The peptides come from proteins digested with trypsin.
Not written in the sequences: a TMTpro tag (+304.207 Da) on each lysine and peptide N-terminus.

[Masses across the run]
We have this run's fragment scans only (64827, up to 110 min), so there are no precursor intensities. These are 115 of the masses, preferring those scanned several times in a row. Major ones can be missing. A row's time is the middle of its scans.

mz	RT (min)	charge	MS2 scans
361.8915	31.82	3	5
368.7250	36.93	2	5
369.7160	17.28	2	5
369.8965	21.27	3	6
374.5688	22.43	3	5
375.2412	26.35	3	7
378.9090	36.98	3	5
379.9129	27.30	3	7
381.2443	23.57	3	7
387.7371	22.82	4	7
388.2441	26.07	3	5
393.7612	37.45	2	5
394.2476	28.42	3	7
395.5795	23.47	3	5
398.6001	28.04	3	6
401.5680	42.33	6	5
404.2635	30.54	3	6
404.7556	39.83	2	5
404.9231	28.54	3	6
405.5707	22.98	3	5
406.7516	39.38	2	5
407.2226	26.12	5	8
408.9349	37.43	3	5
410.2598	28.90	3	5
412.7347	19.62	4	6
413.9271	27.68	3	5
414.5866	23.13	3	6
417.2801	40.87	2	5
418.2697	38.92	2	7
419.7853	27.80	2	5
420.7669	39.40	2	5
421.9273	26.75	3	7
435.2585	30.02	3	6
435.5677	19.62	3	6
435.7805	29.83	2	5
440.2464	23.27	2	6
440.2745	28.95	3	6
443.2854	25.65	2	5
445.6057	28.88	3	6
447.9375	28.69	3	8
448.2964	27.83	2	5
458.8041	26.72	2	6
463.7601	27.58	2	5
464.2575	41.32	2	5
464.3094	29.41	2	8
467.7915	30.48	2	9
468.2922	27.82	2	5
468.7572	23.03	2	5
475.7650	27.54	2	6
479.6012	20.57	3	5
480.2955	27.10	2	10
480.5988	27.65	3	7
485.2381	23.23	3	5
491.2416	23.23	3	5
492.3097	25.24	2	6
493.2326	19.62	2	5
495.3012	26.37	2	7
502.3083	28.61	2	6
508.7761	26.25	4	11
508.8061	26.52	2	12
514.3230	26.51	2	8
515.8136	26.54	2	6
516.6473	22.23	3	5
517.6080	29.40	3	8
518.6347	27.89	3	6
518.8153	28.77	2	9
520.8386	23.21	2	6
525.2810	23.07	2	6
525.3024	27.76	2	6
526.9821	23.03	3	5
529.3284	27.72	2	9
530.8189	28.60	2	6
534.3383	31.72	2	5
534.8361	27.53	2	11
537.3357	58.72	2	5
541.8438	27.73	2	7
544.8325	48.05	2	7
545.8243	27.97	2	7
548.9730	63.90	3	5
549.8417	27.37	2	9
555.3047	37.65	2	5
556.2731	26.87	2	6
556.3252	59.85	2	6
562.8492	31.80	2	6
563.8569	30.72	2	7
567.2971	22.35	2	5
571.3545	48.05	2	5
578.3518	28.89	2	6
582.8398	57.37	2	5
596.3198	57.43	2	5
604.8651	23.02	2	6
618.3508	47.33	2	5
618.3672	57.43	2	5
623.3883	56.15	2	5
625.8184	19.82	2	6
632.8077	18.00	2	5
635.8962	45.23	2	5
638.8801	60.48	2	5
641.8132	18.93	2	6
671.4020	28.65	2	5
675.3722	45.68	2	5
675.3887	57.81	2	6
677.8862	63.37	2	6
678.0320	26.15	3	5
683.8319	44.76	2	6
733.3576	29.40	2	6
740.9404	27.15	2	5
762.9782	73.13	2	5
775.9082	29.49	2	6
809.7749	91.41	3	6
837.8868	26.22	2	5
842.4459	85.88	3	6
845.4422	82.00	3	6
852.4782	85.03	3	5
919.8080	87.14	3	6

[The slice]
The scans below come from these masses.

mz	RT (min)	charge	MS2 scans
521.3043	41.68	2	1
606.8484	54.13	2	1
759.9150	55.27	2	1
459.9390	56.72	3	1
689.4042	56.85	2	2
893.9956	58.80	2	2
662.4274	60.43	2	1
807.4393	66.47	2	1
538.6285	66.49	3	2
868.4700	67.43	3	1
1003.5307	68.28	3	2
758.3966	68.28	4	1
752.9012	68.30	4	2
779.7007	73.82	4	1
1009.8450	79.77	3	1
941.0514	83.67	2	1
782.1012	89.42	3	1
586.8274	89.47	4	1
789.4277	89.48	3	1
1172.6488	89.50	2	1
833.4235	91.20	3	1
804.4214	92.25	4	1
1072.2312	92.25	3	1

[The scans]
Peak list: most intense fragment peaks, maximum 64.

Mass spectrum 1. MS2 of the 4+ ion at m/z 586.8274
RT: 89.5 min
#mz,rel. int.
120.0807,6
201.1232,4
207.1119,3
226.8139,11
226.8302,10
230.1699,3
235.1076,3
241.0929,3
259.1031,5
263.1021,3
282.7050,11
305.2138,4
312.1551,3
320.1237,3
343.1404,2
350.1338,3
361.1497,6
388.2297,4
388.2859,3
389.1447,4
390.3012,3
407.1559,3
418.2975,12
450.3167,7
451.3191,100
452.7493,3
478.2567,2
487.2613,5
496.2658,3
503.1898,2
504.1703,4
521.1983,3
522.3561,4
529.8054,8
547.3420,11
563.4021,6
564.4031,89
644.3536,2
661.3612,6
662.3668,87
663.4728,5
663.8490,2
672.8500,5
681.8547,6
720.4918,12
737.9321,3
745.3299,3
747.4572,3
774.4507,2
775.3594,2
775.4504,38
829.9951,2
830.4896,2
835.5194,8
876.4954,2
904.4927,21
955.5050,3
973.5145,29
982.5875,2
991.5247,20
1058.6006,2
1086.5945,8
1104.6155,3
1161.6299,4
Peptide call: LEDLESIGNSFDGVLK (almost certain, 99%)
Labelled peaks: 120.0807 = imm(F), 201.1232 = int(SI), 207.1119 = int(SF-CO), 235.1076 = int(SF), 241.0929 = int(GNS-H2O), 259.1031 = int(GNS), 263.1021 = int(FD), 282.7050 = y2^2+, 305.2138 = tag ion, 320.1237 = int(FDG), 350.1338 = int(SFD), 390.3012 = a1, 407.1559 = int(SFDG), 418.2975 = b1, 451.3191 = y1, 547.3420 = b2, 564.4031 = y2, 644.3536 = b3-H2O, 662.3668 = b3, 663.4728 = y3, 720.4918 = y4, 747.4572 = a4, 775.4504 = b4, 835.5194 = y5, 876.4954 = a5, 904.4927 = b5, 973.5145 = b6-H2O, 982.5875 = y6, 991.5247 = b6, 1086.5945 = b7-H2O, 1104.6155 = b7, 1161.6299 = b8

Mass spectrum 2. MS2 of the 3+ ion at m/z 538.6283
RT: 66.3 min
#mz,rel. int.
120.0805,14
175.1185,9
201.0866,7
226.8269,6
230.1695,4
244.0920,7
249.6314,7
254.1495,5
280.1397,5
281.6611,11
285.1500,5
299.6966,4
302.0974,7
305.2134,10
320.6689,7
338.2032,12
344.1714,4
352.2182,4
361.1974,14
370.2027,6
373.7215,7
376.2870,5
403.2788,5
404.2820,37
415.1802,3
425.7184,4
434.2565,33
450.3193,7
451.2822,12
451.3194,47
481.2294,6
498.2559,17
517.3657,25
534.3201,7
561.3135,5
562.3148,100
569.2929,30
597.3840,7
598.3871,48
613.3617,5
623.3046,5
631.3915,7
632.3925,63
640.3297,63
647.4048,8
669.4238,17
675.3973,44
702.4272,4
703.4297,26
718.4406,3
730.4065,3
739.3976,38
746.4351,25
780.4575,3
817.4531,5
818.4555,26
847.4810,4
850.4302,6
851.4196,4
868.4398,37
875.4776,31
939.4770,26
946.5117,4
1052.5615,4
Peptide call: EQLAEVAAHWR (almost certain, 99%)
Labelled peaks: 175.1185 = y1, 201.0866 = int(AE), 249.6314 = y3^2+, 280.1397 = int(AAH), 285.1500 = y4^2+, 305.2134 = tag ion, 320.6689 = y5^2+, 344.1714 = y2-NH3, 361.1974 = y2, 370.2027 = y6^2+, 425.7184 = y7-H2O^2+, 434.2565 = b1, 481.2294 = y3-NH3, 498.2559 = y3, 534.3201 = a2, 562.3148 = b2, 569.2929 = y4, 623.3046 = y5-NH3, 640.3297 = y5, 647.4048 = a3, 675.3973 = b3, 718.4406 = a4, 739.3976 = y6, 746.4351 = b4, 847.4810 = a5, 850.4302 = y7-H2O, 851.4196 = y7-NH3, 868.4398 = y7, 875.4776 = b5, 939.4770 = y8, 1052.5615 = y9

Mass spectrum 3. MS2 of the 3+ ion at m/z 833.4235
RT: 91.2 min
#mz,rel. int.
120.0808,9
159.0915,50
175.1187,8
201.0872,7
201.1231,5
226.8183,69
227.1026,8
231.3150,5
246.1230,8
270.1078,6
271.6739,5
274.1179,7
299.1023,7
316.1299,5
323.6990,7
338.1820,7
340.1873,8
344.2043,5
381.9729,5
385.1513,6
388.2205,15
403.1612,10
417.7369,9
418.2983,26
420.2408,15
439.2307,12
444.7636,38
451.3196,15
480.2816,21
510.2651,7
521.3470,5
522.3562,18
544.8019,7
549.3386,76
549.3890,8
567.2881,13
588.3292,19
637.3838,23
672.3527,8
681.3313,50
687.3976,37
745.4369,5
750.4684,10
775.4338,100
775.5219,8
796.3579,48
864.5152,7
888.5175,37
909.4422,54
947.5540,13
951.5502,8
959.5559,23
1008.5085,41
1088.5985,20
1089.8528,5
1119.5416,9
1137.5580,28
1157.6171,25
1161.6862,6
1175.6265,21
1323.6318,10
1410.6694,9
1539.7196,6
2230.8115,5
Peptide call: LMPELAESWEVLDNGATYR (almost certain, 99%)
Labelled peaks: 159.0915 = imm(W), 175.1187 = y1, 201.0872 = int(AE), 227.1026 = int(PE), 246.1230 = int(SW-CO), 274.1179 = int(SW), 316.1299 = int(WE), 338.1820 = y2, 340.1873 = int(PEL), 385.1513 = int(ESW-H2O), 403.1612 = int(ESW), 418.2983 = b1, 439.2307 = y3, 510.2651 = y4, 521.3470 = a2, 549.3386 = b2, 567.2881 = y5, 681.3313 = y6, 775.4338 = b4, 796.3579 = y7, 888.5175 = b5, 909.4422 = y8, 959.5559 = b6, 1008.5085 = y9, 1088.5985 = b7, 1119.5416 = y10-H2O, 1137.5580 = y10, 1157.6171 = b8-H2O, 1175.6265 = b8, 1323.6318 = y11, 1410.6694 = y12, 1539.7196 = y13

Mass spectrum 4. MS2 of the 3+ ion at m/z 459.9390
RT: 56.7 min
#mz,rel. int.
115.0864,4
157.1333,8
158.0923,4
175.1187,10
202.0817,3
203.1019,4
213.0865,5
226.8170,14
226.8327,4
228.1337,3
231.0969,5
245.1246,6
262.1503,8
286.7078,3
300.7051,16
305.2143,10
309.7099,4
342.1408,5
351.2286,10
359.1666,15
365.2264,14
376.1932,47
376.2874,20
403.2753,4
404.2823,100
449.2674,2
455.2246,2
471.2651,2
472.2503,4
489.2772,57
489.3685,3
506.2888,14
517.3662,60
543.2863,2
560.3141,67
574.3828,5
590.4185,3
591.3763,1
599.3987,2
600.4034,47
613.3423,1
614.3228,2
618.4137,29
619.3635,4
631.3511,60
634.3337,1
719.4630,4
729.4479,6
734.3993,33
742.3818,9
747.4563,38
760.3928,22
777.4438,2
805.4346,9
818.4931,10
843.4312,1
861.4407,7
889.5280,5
Peptide call: VLTEAAINSR (almost certain, 99%)
Labelled peaks: 158.0923 = y1-NH3, 175.1187 = y1, 202.0817 = int(NS), 203.1019 = int(TE-CO), 213.0865 = int(TE-H2O), 228.1337 = int(IN), 231.0969 = int(TE), 245.1246 = y2-NH3, 262.1503 = y2, 305.2143 = tag ion, 359.1666 = y3-NH3, 376.1932 = y3, 376.2874 = a1, 404.2823 = b1, 471.2651 = y4-H2O, 472.2503 = y4-NH3, 489.2772 = y4, 489.3685 = a2, 517.3662 = b2, 543.2863 = y5-NH3, 560.3141 = y5, 590.4185 = a3, 600.4034 = b3-H2O, 613.3423 = y6-H2O, 614.3228 = y6-NH3, 618.4137 = b3, 631.3511 = y6, 719.4630 = a4, 729.4479 = b4-H2O, 742.3818 = y7-H2O, 747.4563 = b4, 760.3928 = y7, 818.4931 = b5, 843.4312 = y8-H2O, 861.4407 = y8, 889.5280 = b6

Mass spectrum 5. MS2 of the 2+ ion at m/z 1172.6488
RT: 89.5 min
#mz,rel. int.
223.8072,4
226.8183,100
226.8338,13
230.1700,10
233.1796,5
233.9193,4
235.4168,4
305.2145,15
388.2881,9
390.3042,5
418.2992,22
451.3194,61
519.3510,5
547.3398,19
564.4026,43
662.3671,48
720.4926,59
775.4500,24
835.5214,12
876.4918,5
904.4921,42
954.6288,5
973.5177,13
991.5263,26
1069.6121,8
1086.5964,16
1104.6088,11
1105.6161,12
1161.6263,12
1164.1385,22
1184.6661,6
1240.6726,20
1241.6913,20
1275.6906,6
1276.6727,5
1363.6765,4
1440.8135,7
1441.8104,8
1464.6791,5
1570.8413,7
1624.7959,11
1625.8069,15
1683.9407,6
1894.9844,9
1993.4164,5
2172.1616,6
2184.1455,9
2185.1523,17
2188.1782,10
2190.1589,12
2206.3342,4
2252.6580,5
The same neutral mass as scan 1, at another charge and at about the same time. Shared peaks include scan 1's b5, b6, b7, b8, y1, y2, y4 and y5.
Peptide call: LEDLESIGNSFDGVLK (almost certain, 99%)
Labelled peaks: 305.2145 = tag ion, 390.3042 = a1, 418.2992 = b1, 451.3194 = y1, 519.3510 = a2, 547.3398 = b2, 564.4026 = y2, 662.3671 = b3, 720.4926 = y4, 775.4500 = b4, 835.5214 = y5, 904.4921 = b5, 973.5177 = b6-H2O, 991.5263 = b6, 1069.6121 = y7, 1086.5964 = b7-H2O, 1104.6088 = b7, 1105.6161 = b7 13C, 1161.6263 = b8, 1164.1385 = prec-NH3^2+, 1240.6726 = y9, 1624.7959 = b12, 1625.8069 = b12 13C

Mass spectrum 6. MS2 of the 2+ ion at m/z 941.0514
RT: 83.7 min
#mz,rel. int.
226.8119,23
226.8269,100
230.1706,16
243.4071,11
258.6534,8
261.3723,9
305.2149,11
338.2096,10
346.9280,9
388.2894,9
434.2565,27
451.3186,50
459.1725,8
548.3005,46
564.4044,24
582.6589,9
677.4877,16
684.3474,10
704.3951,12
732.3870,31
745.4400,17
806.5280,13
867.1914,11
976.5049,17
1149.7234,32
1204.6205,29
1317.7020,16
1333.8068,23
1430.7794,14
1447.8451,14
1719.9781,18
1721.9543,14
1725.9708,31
Peptide call: ENPSPFVEILK (almost certain, 99%)
Labelled peaks: 305.2149 = tag ion, 434.2565 = b1, 451.3186 = y1, 548.3005 = b2, 564.4044 = y2, 677.4877 = y3, 732.3870 = b4, 806.5280 = y4, 976.5049 = b6, 1149.7234 = y7, 1204.6205 = b8, 1317.7020 = b9, 1333.8068 = y9, 1430.7794 = b10, 1447.8451 = y10

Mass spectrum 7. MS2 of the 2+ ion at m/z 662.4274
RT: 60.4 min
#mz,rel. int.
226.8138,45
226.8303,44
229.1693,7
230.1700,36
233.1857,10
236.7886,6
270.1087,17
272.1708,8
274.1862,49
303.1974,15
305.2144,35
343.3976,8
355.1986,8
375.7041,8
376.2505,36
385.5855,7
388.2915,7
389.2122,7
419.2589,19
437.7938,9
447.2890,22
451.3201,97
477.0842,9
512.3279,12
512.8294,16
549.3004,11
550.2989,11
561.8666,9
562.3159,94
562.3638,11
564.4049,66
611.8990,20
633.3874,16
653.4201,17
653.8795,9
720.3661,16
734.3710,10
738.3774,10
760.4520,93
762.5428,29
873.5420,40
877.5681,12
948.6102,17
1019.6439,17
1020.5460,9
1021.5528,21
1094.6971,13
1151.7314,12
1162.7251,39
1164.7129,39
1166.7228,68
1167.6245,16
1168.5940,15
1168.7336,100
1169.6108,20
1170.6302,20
Peptide call: AADVVLK (highly likely, 95%)
Labelled peaks: 305.2144 = tag ion, 376.2505 = b1, 447.2890 = b2, 451.3201 = y1, 562.3159 = b3, 564.4049 = y2, 653.4201 = prec-H2O^2+, 760.4520 = b5, 762.5428 = y4, 873.5420 = b6, 877.5681 = y5, 948.6102 = y6

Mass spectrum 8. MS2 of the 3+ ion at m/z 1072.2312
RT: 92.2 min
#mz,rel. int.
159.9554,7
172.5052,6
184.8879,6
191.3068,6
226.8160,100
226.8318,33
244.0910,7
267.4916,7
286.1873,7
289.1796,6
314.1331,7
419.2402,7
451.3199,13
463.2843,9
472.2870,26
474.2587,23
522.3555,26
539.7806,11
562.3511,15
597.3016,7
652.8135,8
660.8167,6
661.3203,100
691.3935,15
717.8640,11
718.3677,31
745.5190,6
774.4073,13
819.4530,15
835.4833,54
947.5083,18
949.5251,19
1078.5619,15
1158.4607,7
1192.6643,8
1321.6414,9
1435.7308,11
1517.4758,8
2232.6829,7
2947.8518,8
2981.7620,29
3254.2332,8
Peptide call: SAVEQQMNELLAEYLLENPTDAK (almost certain, 99%)
Labelled peaks: 314.1331 = int(PTD), 451.3199 = y1, 463.2843 = b2, 522.3555 = y2, 562.3511 = b3, 691.3935 = b4, 819.4530 = b5, 835.4833 = y5, 947.5083 = b6, 949.5251 = y6, 1321.6414 = b9

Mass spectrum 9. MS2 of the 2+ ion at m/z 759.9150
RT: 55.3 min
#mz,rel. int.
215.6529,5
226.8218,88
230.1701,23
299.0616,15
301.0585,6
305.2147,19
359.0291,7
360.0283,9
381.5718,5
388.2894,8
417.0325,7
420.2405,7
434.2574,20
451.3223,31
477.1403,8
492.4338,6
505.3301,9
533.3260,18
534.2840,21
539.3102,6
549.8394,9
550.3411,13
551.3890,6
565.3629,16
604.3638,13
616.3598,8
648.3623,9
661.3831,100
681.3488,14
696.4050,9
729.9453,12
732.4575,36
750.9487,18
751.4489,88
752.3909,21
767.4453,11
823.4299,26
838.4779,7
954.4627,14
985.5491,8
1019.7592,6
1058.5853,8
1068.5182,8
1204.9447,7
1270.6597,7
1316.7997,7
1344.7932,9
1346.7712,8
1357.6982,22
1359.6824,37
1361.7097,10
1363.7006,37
Peptide call: NDFAAMNK (almost certain, 99%)
Labelled peaks: 305.2147 = tag ion, 451.3223 = y1, 534.2840 = b2, 565.3629 = y2, 681.3488 = b3, 696.4050 = y3, 752.3909 = b4, 767.4453 = y4, 823.4299 = b5, 838.4779 = y5, 954.4627 = b6, 985.5491 = y6, 1068.5182 = b7

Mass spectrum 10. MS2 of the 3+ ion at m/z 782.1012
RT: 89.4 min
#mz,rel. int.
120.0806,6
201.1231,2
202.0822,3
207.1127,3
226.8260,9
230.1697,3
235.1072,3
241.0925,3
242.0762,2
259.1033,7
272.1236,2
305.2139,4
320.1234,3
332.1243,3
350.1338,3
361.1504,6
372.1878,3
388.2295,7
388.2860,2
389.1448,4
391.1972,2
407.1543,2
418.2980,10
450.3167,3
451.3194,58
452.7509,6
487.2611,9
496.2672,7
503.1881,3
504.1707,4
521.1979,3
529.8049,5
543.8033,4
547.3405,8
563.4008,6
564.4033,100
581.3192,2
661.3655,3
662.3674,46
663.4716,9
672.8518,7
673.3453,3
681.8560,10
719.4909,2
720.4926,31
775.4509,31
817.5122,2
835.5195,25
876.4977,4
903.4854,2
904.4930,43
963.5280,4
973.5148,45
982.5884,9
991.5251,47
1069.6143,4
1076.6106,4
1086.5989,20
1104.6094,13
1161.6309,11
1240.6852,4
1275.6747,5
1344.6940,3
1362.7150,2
The same neutral mass as scan 5, in a different charge state and at about the same time. Recurring here: scan 5's b7, b8, y1, y2, y4, y5, y7 and y9.
Peptide call: LEDLESIGNSFDGVLK (almost certain, 99%)
Labelled peaks: 120.0806 = imm(F), 201.1231 = int(SI), 202.0822 = int(NS), 207.1127 = int(SF-CO), 235.1072 = int(SF), 241.0925 = int(GNS-H2O), 259.1033 = int(GNS), 272.1236 = int(DGV), 305.2139 = tag ion, 320.1234 = int(FDG), 332.1243 = int(SFD-H2O), 350.1338 = int(SFD), 372.1878 = int(SIGN), 407.1543 = int(SFDG), 418.2980 = b1, 451.3194 = y1, 547.3405 = b2, 564.4033 = y2, 662.3674 = b3, 663.4716 = y3, 720.4926 = y4, 775.4509 = b4, 817.5122 = y5-H2O, 835.5195 = y5, 876.4977 = a5, 904.4930 = b5, 963.5280 = a6, 973.5148 = b6-H2O, 982.5884 = y6, 991.5251 = b6, 1069.6143 = y7, 1076.6106 = a7, 1086.5989 = b7-H2O, 1104.6094 = b7, 1161.6309 = b8, 1240.6852 = y9, 1275.6747 = b9, 1344.6940 = b10-H2O, 1362.7150 = b10

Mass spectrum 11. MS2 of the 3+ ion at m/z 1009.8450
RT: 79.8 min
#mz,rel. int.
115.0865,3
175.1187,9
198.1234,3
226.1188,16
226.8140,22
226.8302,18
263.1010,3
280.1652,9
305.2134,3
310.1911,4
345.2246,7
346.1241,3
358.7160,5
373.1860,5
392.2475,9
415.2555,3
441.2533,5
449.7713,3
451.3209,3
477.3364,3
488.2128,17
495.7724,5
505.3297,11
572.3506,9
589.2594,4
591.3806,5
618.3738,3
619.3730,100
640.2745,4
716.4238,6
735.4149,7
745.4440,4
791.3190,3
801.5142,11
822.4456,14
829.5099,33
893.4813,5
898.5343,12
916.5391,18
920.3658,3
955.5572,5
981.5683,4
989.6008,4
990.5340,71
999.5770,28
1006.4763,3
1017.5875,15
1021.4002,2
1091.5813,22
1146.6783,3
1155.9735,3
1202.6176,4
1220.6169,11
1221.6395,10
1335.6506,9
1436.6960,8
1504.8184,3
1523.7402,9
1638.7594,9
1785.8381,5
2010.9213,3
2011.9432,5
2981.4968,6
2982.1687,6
Peptide call: SLNPLSTPQFDSTDETPASYNLAVR (almost certain, 99%)
Labelled peaks: 175.1187 = y1, 198.1234 = int(PQ-CO), 226.1188 = int(PQ), 263.1010 = int(FD), 305.2134 = tag ion, 345.2246 = y3, 346.1241 = int(TDE), 373.1860 = int(PQF), 392.2475 = b1, 477.3364 = a2, 488.2128 = int(PQFD), 495.7724 = y9^2+, 505.3297 = b2, 572.3506 = y5, 591.3806 = a3, 619.3730 = b3, 716.4238 = b4, 735.4149 = y6, 801.5142 = a5, 822.4456 = y7, 829.5099 = b5, 893.4813 = y8, 898.5343 = b6-H2O, 916.5391 = b6, 990.5340 = y9, 999.5770 = b7-H2O, 1017.5875 = b7, 1091.5813 = y10, 1202.6176 = y11-H2O, 1220.6169 = y11, 1335.6506 = y12, 1436.6960 = y13, 1523.7402 = y14, 1638.7594 = y15, 1785.8381 = y16, 2010.9213 = y18

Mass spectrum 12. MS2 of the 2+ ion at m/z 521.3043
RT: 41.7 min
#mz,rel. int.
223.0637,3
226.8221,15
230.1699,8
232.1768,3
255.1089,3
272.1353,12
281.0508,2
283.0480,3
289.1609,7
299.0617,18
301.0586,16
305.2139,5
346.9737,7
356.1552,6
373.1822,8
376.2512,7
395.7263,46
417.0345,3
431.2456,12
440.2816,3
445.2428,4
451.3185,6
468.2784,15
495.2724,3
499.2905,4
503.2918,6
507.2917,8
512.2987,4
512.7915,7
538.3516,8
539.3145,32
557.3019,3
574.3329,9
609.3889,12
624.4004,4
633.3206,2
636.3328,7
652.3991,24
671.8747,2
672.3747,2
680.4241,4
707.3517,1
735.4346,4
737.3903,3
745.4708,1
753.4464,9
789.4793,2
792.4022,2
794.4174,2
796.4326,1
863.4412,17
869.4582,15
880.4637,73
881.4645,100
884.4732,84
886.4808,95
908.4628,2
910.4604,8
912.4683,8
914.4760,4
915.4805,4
Peptide call: YALTGGR (highly likely, 90%)
Labelled peaks: 272.1353 = y3-NH3, 289.1609 = y3, 305.2139 = tag ion, 373.1822 = y4-NH3, 440.2816 = a1, 468.2784 = b1, 503.2918 = y5, 512.2987 = prec-H2O^2+, 512.7915 = prec-NH3^2+, 539.3145 = b2, 557.3019 = y6-NH3, 574.3329 = y6, 624.4004 = a3, 652.3991 = b3, 735.4346 = b4-H2O, 753.4464 = b4

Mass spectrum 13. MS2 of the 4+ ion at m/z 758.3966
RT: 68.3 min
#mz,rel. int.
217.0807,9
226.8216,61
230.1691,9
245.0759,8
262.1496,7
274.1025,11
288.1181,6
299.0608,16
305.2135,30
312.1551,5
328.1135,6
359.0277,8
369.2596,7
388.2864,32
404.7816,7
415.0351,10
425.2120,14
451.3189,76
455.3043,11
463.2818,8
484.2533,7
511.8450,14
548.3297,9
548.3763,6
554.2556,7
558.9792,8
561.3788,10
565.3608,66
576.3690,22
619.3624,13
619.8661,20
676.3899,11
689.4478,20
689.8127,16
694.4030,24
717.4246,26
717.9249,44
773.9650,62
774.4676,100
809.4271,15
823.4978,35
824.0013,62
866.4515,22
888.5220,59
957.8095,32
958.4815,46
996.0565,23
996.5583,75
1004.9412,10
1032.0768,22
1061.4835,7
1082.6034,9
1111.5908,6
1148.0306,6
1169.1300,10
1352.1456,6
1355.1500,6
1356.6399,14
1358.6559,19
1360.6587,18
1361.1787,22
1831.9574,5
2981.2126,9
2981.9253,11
Peptide call: KATIVNAGSSDFLEGEQVEYSR and a sodium ion in place of a proton (+21.982 Da), position not fixed by the fragments (about even, 40%)
Labelled peaks: 262.1496 = y2, 305.2135 = tag ion, 369.2596 = b1^2+, 404.7816 = b2^2+, 425.2120 = y3, 455.3043 = b3^2+, 511.8450 = b4^2+, 554.2556 = y4, 561.3788 = b5^2+, 689.8127 = y11^2+, 717.4246 = b9-NH3^2+, 717.9249 = b9-NH3^2+ 13C, 1004.9412 = y18^2+, 1061.4835 = y19^2+

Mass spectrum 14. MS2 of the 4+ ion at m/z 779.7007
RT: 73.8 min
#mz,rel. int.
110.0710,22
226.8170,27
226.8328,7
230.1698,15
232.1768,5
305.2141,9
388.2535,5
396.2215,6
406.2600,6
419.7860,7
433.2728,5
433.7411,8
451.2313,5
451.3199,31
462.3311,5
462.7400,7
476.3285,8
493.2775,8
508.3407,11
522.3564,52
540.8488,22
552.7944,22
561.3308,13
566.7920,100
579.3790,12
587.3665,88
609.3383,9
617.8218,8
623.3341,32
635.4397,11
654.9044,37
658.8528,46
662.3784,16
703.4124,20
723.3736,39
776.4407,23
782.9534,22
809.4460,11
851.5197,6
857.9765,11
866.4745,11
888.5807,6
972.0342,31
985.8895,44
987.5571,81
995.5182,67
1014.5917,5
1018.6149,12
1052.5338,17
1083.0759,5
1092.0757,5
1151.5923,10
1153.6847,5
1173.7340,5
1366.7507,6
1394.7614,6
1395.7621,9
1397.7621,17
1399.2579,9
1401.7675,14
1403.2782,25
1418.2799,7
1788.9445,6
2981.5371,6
Peptide call: TKIELDQDYIDERLPVAGK (almost certain, 99%)
Labelled peaks: 305.2141 = tag ion, 388.2535 = y5^2+, 406.2600 = b1, 419.7860 = b2^2+, 451.3199 = y1, 476.3285 = b3^2+, 508.3407 = y2, 540.8488 = b4^2+, 579.3790 = y3, 587.3665 = y8^2+, 654.9044 = b6^2+, 776.4407 = b8^2+, 782.9534 = y11^2+, 857.9765 = b9^2+, 888.5807 = y6, 972.0342 = b11^2+, 1083.0759 = y16^2+, 1173.7340 = y8
Probable co-eluting peptide: QGATFDQVTFSDTIAK (3+), giving 522.3564 = y2, 561.3308 = b3, 635.4397 = y3, 662.3784 = b4, 809.4460 = b5, 851.5197 = y5, 1052.5338 = b7

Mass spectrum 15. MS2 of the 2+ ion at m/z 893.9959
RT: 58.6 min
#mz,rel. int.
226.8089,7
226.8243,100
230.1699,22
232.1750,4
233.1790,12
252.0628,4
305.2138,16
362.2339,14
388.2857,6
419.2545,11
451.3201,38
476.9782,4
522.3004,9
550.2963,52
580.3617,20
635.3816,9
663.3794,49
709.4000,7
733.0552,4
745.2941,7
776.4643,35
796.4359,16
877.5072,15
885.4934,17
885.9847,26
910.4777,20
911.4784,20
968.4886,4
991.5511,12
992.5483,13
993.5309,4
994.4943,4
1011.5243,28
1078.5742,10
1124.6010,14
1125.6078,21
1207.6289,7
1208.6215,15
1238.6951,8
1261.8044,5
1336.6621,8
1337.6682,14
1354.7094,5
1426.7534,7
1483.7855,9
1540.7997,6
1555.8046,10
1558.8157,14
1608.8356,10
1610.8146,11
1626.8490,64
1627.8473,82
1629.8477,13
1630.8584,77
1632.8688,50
Peptide call: GGMILTNSEEK (almost certain, 99%)
Labelled peaks: 305.2138 = tag ion, 362.2339 = b1, 419.2545 = b2, 451.3201 = y1, 522.3004 = a3, 550.2963 = b3, 580.3617 = y2, 635.3816 = a4, 663.3794 = b4, 709.4000 = y3, 776.4643 = b5, 796.4359 = y4, 877.5072 = b6, 885.4934 = prec-NH3^2+, 910.4777 = y5, 911.4784 = y5 13C, 991.5511 = b7, 992.5483 = b7 13C, 994.4943 = y6-NH3, 1011.5243 = y6, 1078.5742 = b8, 1124.6010 = y7, 1207.6289 = b9, 1336.6621 = b10

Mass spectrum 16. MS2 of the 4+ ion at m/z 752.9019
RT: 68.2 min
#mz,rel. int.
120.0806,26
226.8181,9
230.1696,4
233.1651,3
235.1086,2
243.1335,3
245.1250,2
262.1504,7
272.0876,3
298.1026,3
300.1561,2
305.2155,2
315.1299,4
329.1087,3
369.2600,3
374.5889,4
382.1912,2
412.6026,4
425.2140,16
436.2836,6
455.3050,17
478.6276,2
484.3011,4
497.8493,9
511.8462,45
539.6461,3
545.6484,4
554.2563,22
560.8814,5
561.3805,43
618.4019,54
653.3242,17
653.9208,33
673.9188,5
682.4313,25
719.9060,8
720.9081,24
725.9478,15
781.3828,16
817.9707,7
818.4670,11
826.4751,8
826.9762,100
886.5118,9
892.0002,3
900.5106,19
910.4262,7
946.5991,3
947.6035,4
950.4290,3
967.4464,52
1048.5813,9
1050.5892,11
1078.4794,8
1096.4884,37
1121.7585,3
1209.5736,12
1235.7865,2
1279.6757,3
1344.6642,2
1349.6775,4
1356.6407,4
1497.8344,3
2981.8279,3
Peptide call: KATIVNAGSSDFLEGEQVEYSR (almost certain, 99%)
Labelled peaks: 120.0806 = imm(F), 243.1335 = int(LE), 245.1250 = y2-NH3, 262.1504 = y2, 300.1561 = int(LEG), 305.2155 = tag ion, 315.1299 = int(GEQ), 369.2600 = b1^2+, 382.1912 = y6-H2O^2+, 425.2140 = y3, 455.3050 = b3^2+, 511.8462 = b4^2+, 554.2563 = y4, 561.3805 = b5^2+, 618.4019 = b6^2+, 653.3242 = y5, 653.9208 = b7^2+, 673.9188 = b8-NH3^2+, 682.4313 = b8^2+, 725.9478 = b9^2+, 781.3828 = y6, 817.9707 = b11-H2O^2+, 818.4670 = b11-NH3^2+, 826.9762 = b11^2+, 892.0002 = b12-NH3^2+, 900.5106 = b12^2+, 910.4262 = y7, 950.4290 = y8-NH3, 967.4464 = y8, 1078.4794 = y9-H2O, 1096.4884 = y9, 1121.7585 = b5, 1209.5736 = y10, 1235.7865 = b6, 1356.6407 = y11

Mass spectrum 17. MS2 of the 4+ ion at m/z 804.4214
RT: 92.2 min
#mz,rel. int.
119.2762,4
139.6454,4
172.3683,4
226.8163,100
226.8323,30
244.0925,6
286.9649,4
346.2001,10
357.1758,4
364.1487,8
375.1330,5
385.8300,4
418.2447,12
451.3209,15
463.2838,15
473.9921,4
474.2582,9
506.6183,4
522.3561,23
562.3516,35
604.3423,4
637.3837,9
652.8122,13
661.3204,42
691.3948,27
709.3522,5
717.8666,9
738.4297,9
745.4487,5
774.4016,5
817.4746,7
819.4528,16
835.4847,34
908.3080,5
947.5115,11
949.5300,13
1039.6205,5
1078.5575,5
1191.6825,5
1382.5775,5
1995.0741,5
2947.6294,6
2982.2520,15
Same neutral mass as scan 8, in a different charge state and at about the same time. Recurring here: that scan's b3, b4, b5, b6, y1, y2, y5 and y6.
Peptide call: SAVEQQMNELLAEYLLENPTDAK (almost certain, 99%)
Labelled peaks: 244.0925 = int(NE), 357.1758 = int(VEQ), 364.1487 = int(AEY), 375.1330 = int(MNE), 418.2447 = y5^2+, 451.3209 = y1, 463.2838 = b2, 522.3561 = y2, 562.3516 = b3, 637.3837 = y3, 691.3948 = b4, 738.4297 = y4, 817.4746 = y5-H2O, 819.4528 = b5, 835.4847 = y5, 947.5115 = b6, 949.5300 = y6, 1078.5575 = b7

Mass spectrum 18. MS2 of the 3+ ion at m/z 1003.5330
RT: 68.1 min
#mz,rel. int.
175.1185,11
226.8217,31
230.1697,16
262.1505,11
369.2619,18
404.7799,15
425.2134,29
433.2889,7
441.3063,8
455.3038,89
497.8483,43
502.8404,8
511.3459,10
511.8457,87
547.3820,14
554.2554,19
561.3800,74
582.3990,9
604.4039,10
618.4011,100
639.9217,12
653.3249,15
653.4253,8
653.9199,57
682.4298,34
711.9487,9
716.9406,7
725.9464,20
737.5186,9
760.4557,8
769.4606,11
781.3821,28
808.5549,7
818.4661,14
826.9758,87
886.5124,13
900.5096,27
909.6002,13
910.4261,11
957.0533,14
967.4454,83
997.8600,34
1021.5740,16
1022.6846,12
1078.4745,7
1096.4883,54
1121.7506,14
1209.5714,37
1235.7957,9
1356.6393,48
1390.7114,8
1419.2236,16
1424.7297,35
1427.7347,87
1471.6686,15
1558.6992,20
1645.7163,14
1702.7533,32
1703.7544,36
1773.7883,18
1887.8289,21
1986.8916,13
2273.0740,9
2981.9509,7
The same neutral mass as scan 16, in a different charge state and at about the same time. Recurring here: that scan's y4, y5, y6, y7, y8, y9, y10 and y11.
Peptide call: KATIVNAGSSDFLEGEQVEYSR (almost certain, 99%)
Labelled peaks: 175.1185 = y1, 262.1505 = y2, 369.2619 = b1^2+, 404.7799 = b2^2+, 425.2134 = y3, 455.3038 = b3^2+, 502.8404 = b4-H2O^2+, 511.8457 = b4^2+, 554.2554 = y4, 561.3800 = b5^2+, 618.4011 = b6^2+, 653.3249 = y5, 653.9199 = b7^2+, 682.4298 = b8^2+, 716.9406 = b9-H2O^2+, 725.9464 = b9^2+, 737.5186 = b1, 760.4557 = b10-H2O^2+, 769.4606 = b10^2+, 781.3821 = y6, 808.5549 = b2, 818.4661 = b11-NH3^2+, 826.9758 = b11^2+, 900.5096 = b12^2+, 909.6002 = b3, 910.4261 = y7, 957.0533 = b13^2+, 967.4454 = y8, 997.8600 = prec-NH3^3+, 1021.5740 = b14^2+, 1022.6846 = b4, 1078.4745 = y9-H2O, 1096.4883 = y9, 1121.7506 = b5, 1209.5714 = y10, 1235.7957 = b6, 1356.6393 = y11, 1471.6686 = y12, 1558.6992 = y13, 1702.7533 = y15, 1703.7544 = y15 13C, 1773.7883 = y16, 1887.8289 = y17, 1986.8916 = y18

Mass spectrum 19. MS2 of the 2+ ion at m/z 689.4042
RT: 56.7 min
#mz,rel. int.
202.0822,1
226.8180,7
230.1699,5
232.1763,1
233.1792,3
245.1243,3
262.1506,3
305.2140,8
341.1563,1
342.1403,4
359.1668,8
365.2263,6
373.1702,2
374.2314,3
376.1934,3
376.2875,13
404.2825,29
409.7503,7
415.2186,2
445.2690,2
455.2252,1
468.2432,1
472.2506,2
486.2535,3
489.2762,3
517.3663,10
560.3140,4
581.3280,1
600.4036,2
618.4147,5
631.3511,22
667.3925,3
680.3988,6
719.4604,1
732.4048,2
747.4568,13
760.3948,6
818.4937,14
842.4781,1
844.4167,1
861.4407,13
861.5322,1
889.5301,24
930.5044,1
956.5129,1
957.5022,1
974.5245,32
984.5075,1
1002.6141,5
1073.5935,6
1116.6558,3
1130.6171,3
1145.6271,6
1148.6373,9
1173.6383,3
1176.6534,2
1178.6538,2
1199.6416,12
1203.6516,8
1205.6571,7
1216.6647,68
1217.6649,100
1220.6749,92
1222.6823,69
The same neutral mass as scan 4, in a different charge state and at about the same time. Recurring here: that scan's b6, y2, y3, y4, y5, y6, y7 and y8.
Peptide call: VLTEAAINSR (almost certain, 99%)
Labelled peaks: 245.1243 = y2-NH3, 262.1506 = y2, 305.2140 = tag ion, 359.1668 = y3-NH3, 373.1702 = int(TEAA), 376.1934 = y3, 376.2875 = a1, 404.2825 = b1, 415.2186 = int(LTEA), 472.2506 = y4-NH3, 489.2762 = y4, 517.3663 = b2, 560.3140 = y5, 600.4036 = b3-H2O, 618.4147 = b3, 631.3511 = y6, 680.3988 = prec-H2O^2+, 719.4604 = a4, 747.4568 = b4, 760.3948 = y7, 818.4937 = b5, 844.4167 = y8-NH3, 861.4407 = y8, 861.5322 = a6, 889.5301 = b6, 956.5129 = y9-H2O, 957.5022 = y9-NH3, 974.5245 = y9, 1002.6141 = b7, 1116.6558 = b8

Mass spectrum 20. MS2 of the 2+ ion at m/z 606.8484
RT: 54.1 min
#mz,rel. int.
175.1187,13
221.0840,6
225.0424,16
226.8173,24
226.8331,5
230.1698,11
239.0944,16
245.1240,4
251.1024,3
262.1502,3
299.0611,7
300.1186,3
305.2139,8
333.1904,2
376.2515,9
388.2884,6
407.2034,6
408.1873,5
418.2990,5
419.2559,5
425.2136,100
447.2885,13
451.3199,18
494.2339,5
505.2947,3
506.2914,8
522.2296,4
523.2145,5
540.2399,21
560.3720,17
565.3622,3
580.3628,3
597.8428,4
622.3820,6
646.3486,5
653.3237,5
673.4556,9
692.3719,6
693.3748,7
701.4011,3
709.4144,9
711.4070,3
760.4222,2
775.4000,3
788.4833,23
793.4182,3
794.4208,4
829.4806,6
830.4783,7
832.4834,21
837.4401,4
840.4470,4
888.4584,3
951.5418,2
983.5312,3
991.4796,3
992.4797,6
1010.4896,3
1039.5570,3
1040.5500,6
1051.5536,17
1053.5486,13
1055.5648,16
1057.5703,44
Peptide call: AAILN(deam)YSR (almost certain, 99%)
Labelled peaks: 175.1187 = y1, 245.1240 = y2-NH3, 251.1024 = int(YS), 262.1502 = y2, 305.2139 = tag ion, 376.2515 = b1, 407.2034 = y3-H2O, 408.1873 = y3-NH3, 425.2136 = y3, 447.2885 = b2, 522.2296 = y4-H2O, 523.2145 = y4-NH3, 540.2399 = y4, 560.3720 = b3, 597.8428 = prec-H2O^2+, 653.3237 = y5, 673.4556 = b4, 788.4833 = b5, 837.4401 = y7, 951.5418 = b6

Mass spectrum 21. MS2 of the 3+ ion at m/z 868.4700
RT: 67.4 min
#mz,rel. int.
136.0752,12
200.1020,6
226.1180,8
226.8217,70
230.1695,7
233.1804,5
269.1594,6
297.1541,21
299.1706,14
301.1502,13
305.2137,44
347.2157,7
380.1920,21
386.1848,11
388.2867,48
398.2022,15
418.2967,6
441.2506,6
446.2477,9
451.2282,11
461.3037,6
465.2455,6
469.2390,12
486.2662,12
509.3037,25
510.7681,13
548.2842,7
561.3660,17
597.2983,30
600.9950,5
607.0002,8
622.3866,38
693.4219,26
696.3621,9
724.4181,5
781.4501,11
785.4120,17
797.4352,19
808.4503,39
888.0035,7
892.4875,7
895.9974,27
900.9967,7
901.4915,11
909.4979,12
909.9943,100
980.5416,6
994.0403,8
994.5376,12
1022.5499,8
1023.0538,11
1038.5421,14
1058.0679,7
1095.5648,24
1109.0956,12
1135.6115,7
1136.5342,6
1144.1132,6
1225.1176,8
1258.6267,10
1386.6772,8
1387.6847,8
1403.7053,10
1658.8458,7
Peptide call: GFIADTEGYQKPAGATAQVA (almost certain, 99%)
Labelled peaks: 136.0752 = imm(Y), 200.1020 = int(AGA), 226.1180 = int(PAG), 297.1541 = int(PAGA), 299.1706 = y3-H2O, 301.1502 = int(TAQ), 305.2137 = tag ion, 398.2022 = int(PAGAT), 469.2390 = int(PAGATA), 509.3037 = b2, 622.3866 = b3, 693.4219 = b4, 781.4501 = int(GYQK), 785.4120 = y9, 808.4503 = b5, 900.9967 = b11-H2O^2+, 901.4915 = b11-H2O^2+ 13C, 909.4979 = b6, 909.9943 = b11^2+, 994.0403 = b13^2+, 994.5376 = b13^2+ 13C, 1022.5499 = b14^2+, 1023.0538 = b14^2+ 13C, 1038.5421 = b7, 1058.0679 = b15^2+, 1095.5648 = b8, 1144.1132 = b17^2+, 1258.6267 = b9, 1386.6772 = b10, 1387.6847 = b10 13C

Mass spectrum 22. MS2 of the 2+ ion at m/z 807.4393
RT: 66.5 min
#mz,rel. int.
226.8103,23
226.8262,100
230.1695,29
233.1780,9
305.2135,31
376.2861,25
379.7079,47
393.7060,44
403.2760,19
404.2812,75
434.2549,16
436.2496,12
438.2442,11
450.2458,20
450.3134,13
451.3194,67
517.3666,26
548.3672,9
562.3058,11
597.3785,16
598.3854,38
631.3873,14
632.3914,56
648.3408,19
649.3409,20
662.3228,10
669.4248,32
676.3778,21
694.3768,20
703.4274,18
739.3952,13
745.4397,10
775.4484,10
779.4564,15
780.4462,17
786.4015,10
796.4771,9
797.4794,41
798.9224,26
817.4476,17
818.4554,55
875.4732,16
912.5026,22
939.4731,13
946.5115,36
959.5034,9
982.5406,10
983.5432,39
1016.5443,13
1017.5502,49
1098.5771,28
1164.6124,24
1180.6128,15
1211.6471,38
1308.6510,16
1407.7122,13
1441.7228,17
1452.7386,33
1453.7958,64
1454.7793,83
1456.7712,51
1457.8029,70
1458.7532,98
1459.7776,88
The same neutral mass as scan 2, in a different charge state and at about the same time. The peaks in common include scan 2's b1, b2, b5, y6 and y8.
Peptide call: EQLAEVAAHWR (highly likely, 90%)
Labelled peaks: 305.2135 = tag ion, 434.2549 = b1, 562.3058 = b2, 739.3952 = y6, 798.9224 = prec-NH3^2+, 875.4732 = b5, 939.4731 = y8, 1180.6128 = y10
Probable co-eluting peptide: VIDADQAFK (2+), giving 451.3194 = y1, 517.3666 = b2, 598.3854 = y2, 632.3914 = b3, 669.4248 = y3, 703.4274 = b4, 797.4794 = y4, 818.4554 = b5, 912.5026 = y5, 946.5115 = b6, 983.5432 = y6, 1017.5502 = b7, 1164.6124 = b8, 1211.6471 = y8

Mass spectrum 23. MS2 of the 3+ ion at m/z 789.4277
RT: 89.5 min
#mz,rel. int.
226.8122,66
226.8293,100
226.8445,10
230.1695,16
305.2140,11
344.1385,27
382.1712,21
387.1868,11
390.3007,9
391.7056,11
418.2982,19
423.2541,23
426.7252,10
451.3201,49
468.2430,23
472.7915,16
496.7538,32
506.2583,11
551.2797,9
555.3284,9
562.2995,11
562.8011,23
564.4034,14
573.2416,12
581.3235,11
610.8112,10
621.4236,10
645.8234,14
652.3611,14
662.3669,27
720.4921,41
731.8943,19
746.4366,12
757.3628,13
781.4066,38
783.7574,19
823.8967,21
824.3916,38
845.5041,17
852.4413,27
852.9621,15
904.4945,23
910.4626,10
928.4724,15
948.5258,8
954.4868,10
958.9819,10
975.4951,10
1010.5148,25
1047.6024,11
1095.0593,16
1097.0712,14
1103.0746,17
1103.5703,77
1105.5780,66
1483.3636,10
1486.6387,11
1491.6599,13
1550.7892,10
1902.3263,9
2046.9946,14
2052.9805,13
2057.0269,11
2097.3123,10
Peptide call: LEDLESIGNSFDGVLK, carrying a sodium ion in place of a proton (+21.982 Da) at an undetermined site (about even, 40%)
Labelled peaks: 305.2140 = tag ion, 390.3007 = a1, 418.2982 = b1, 451.3201 = y1, 564.4034 = y2, 662.3669 = b3, 720.4921 = y4, 731.8943 = y11^2+, 783.7574 = prec-NH3^3+, 852.9621 = y13^2+, 904.4945 = b5, 910.4626 = y14^2+

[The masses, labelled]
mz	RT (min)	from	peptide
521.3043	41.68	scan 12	YALTGGR
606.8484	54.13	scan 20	AAILN(deam)YSR
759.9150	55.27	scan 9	NDFAAMNK
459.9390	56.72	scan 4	VLTEAAINSR
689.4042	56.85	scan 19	VLTEAAINSR
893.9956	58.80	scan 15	GGMILTNSEEK
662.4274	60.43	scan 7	AADVVLK
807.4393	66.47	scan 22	EQLAEVAAHWR
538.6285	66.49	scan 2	EQLAEVAAHWR
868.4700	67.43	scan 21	GFIADTEGYQKPAGATAQVA
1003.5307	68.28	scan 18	KATIVNAGSSDFLEGEQVEYSR
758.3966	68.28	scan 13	KATIVNAGSSDFLEGEQVEYSR and a sodium ion in place of a proton (+21.982 Da), position not fixed by the fragments (only a guess)
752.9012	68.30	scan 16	KATIVNAGSSDFLEGEQVEYSR
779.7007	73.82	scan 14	TKIELDQDYIDERLPVAGK
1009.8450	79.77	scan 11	SLNPLSTPQFDSTDETPASYNLAVR
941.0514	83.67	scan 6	ENPSPFVEILK
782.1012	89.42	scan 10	LEDLESIGNSFDGVLK
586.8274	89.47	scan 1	LEDLESIGNSFDGVLK
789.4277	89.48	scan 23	LEDLESIGNSFDGVLK and a sodium ion in place of a proton (+21.982 Da), position not fixed by the fragments (only a guess)
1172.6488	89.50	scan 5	LEDLESIGNSFDGVLK
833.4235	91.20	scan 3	LMPELAESWEVLDNGATYR
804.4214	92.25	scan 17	SAVEQQMNELLAEYLLENPTDAK
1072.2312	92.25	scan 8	SAVEQQMNELLAEYLLENPTDAK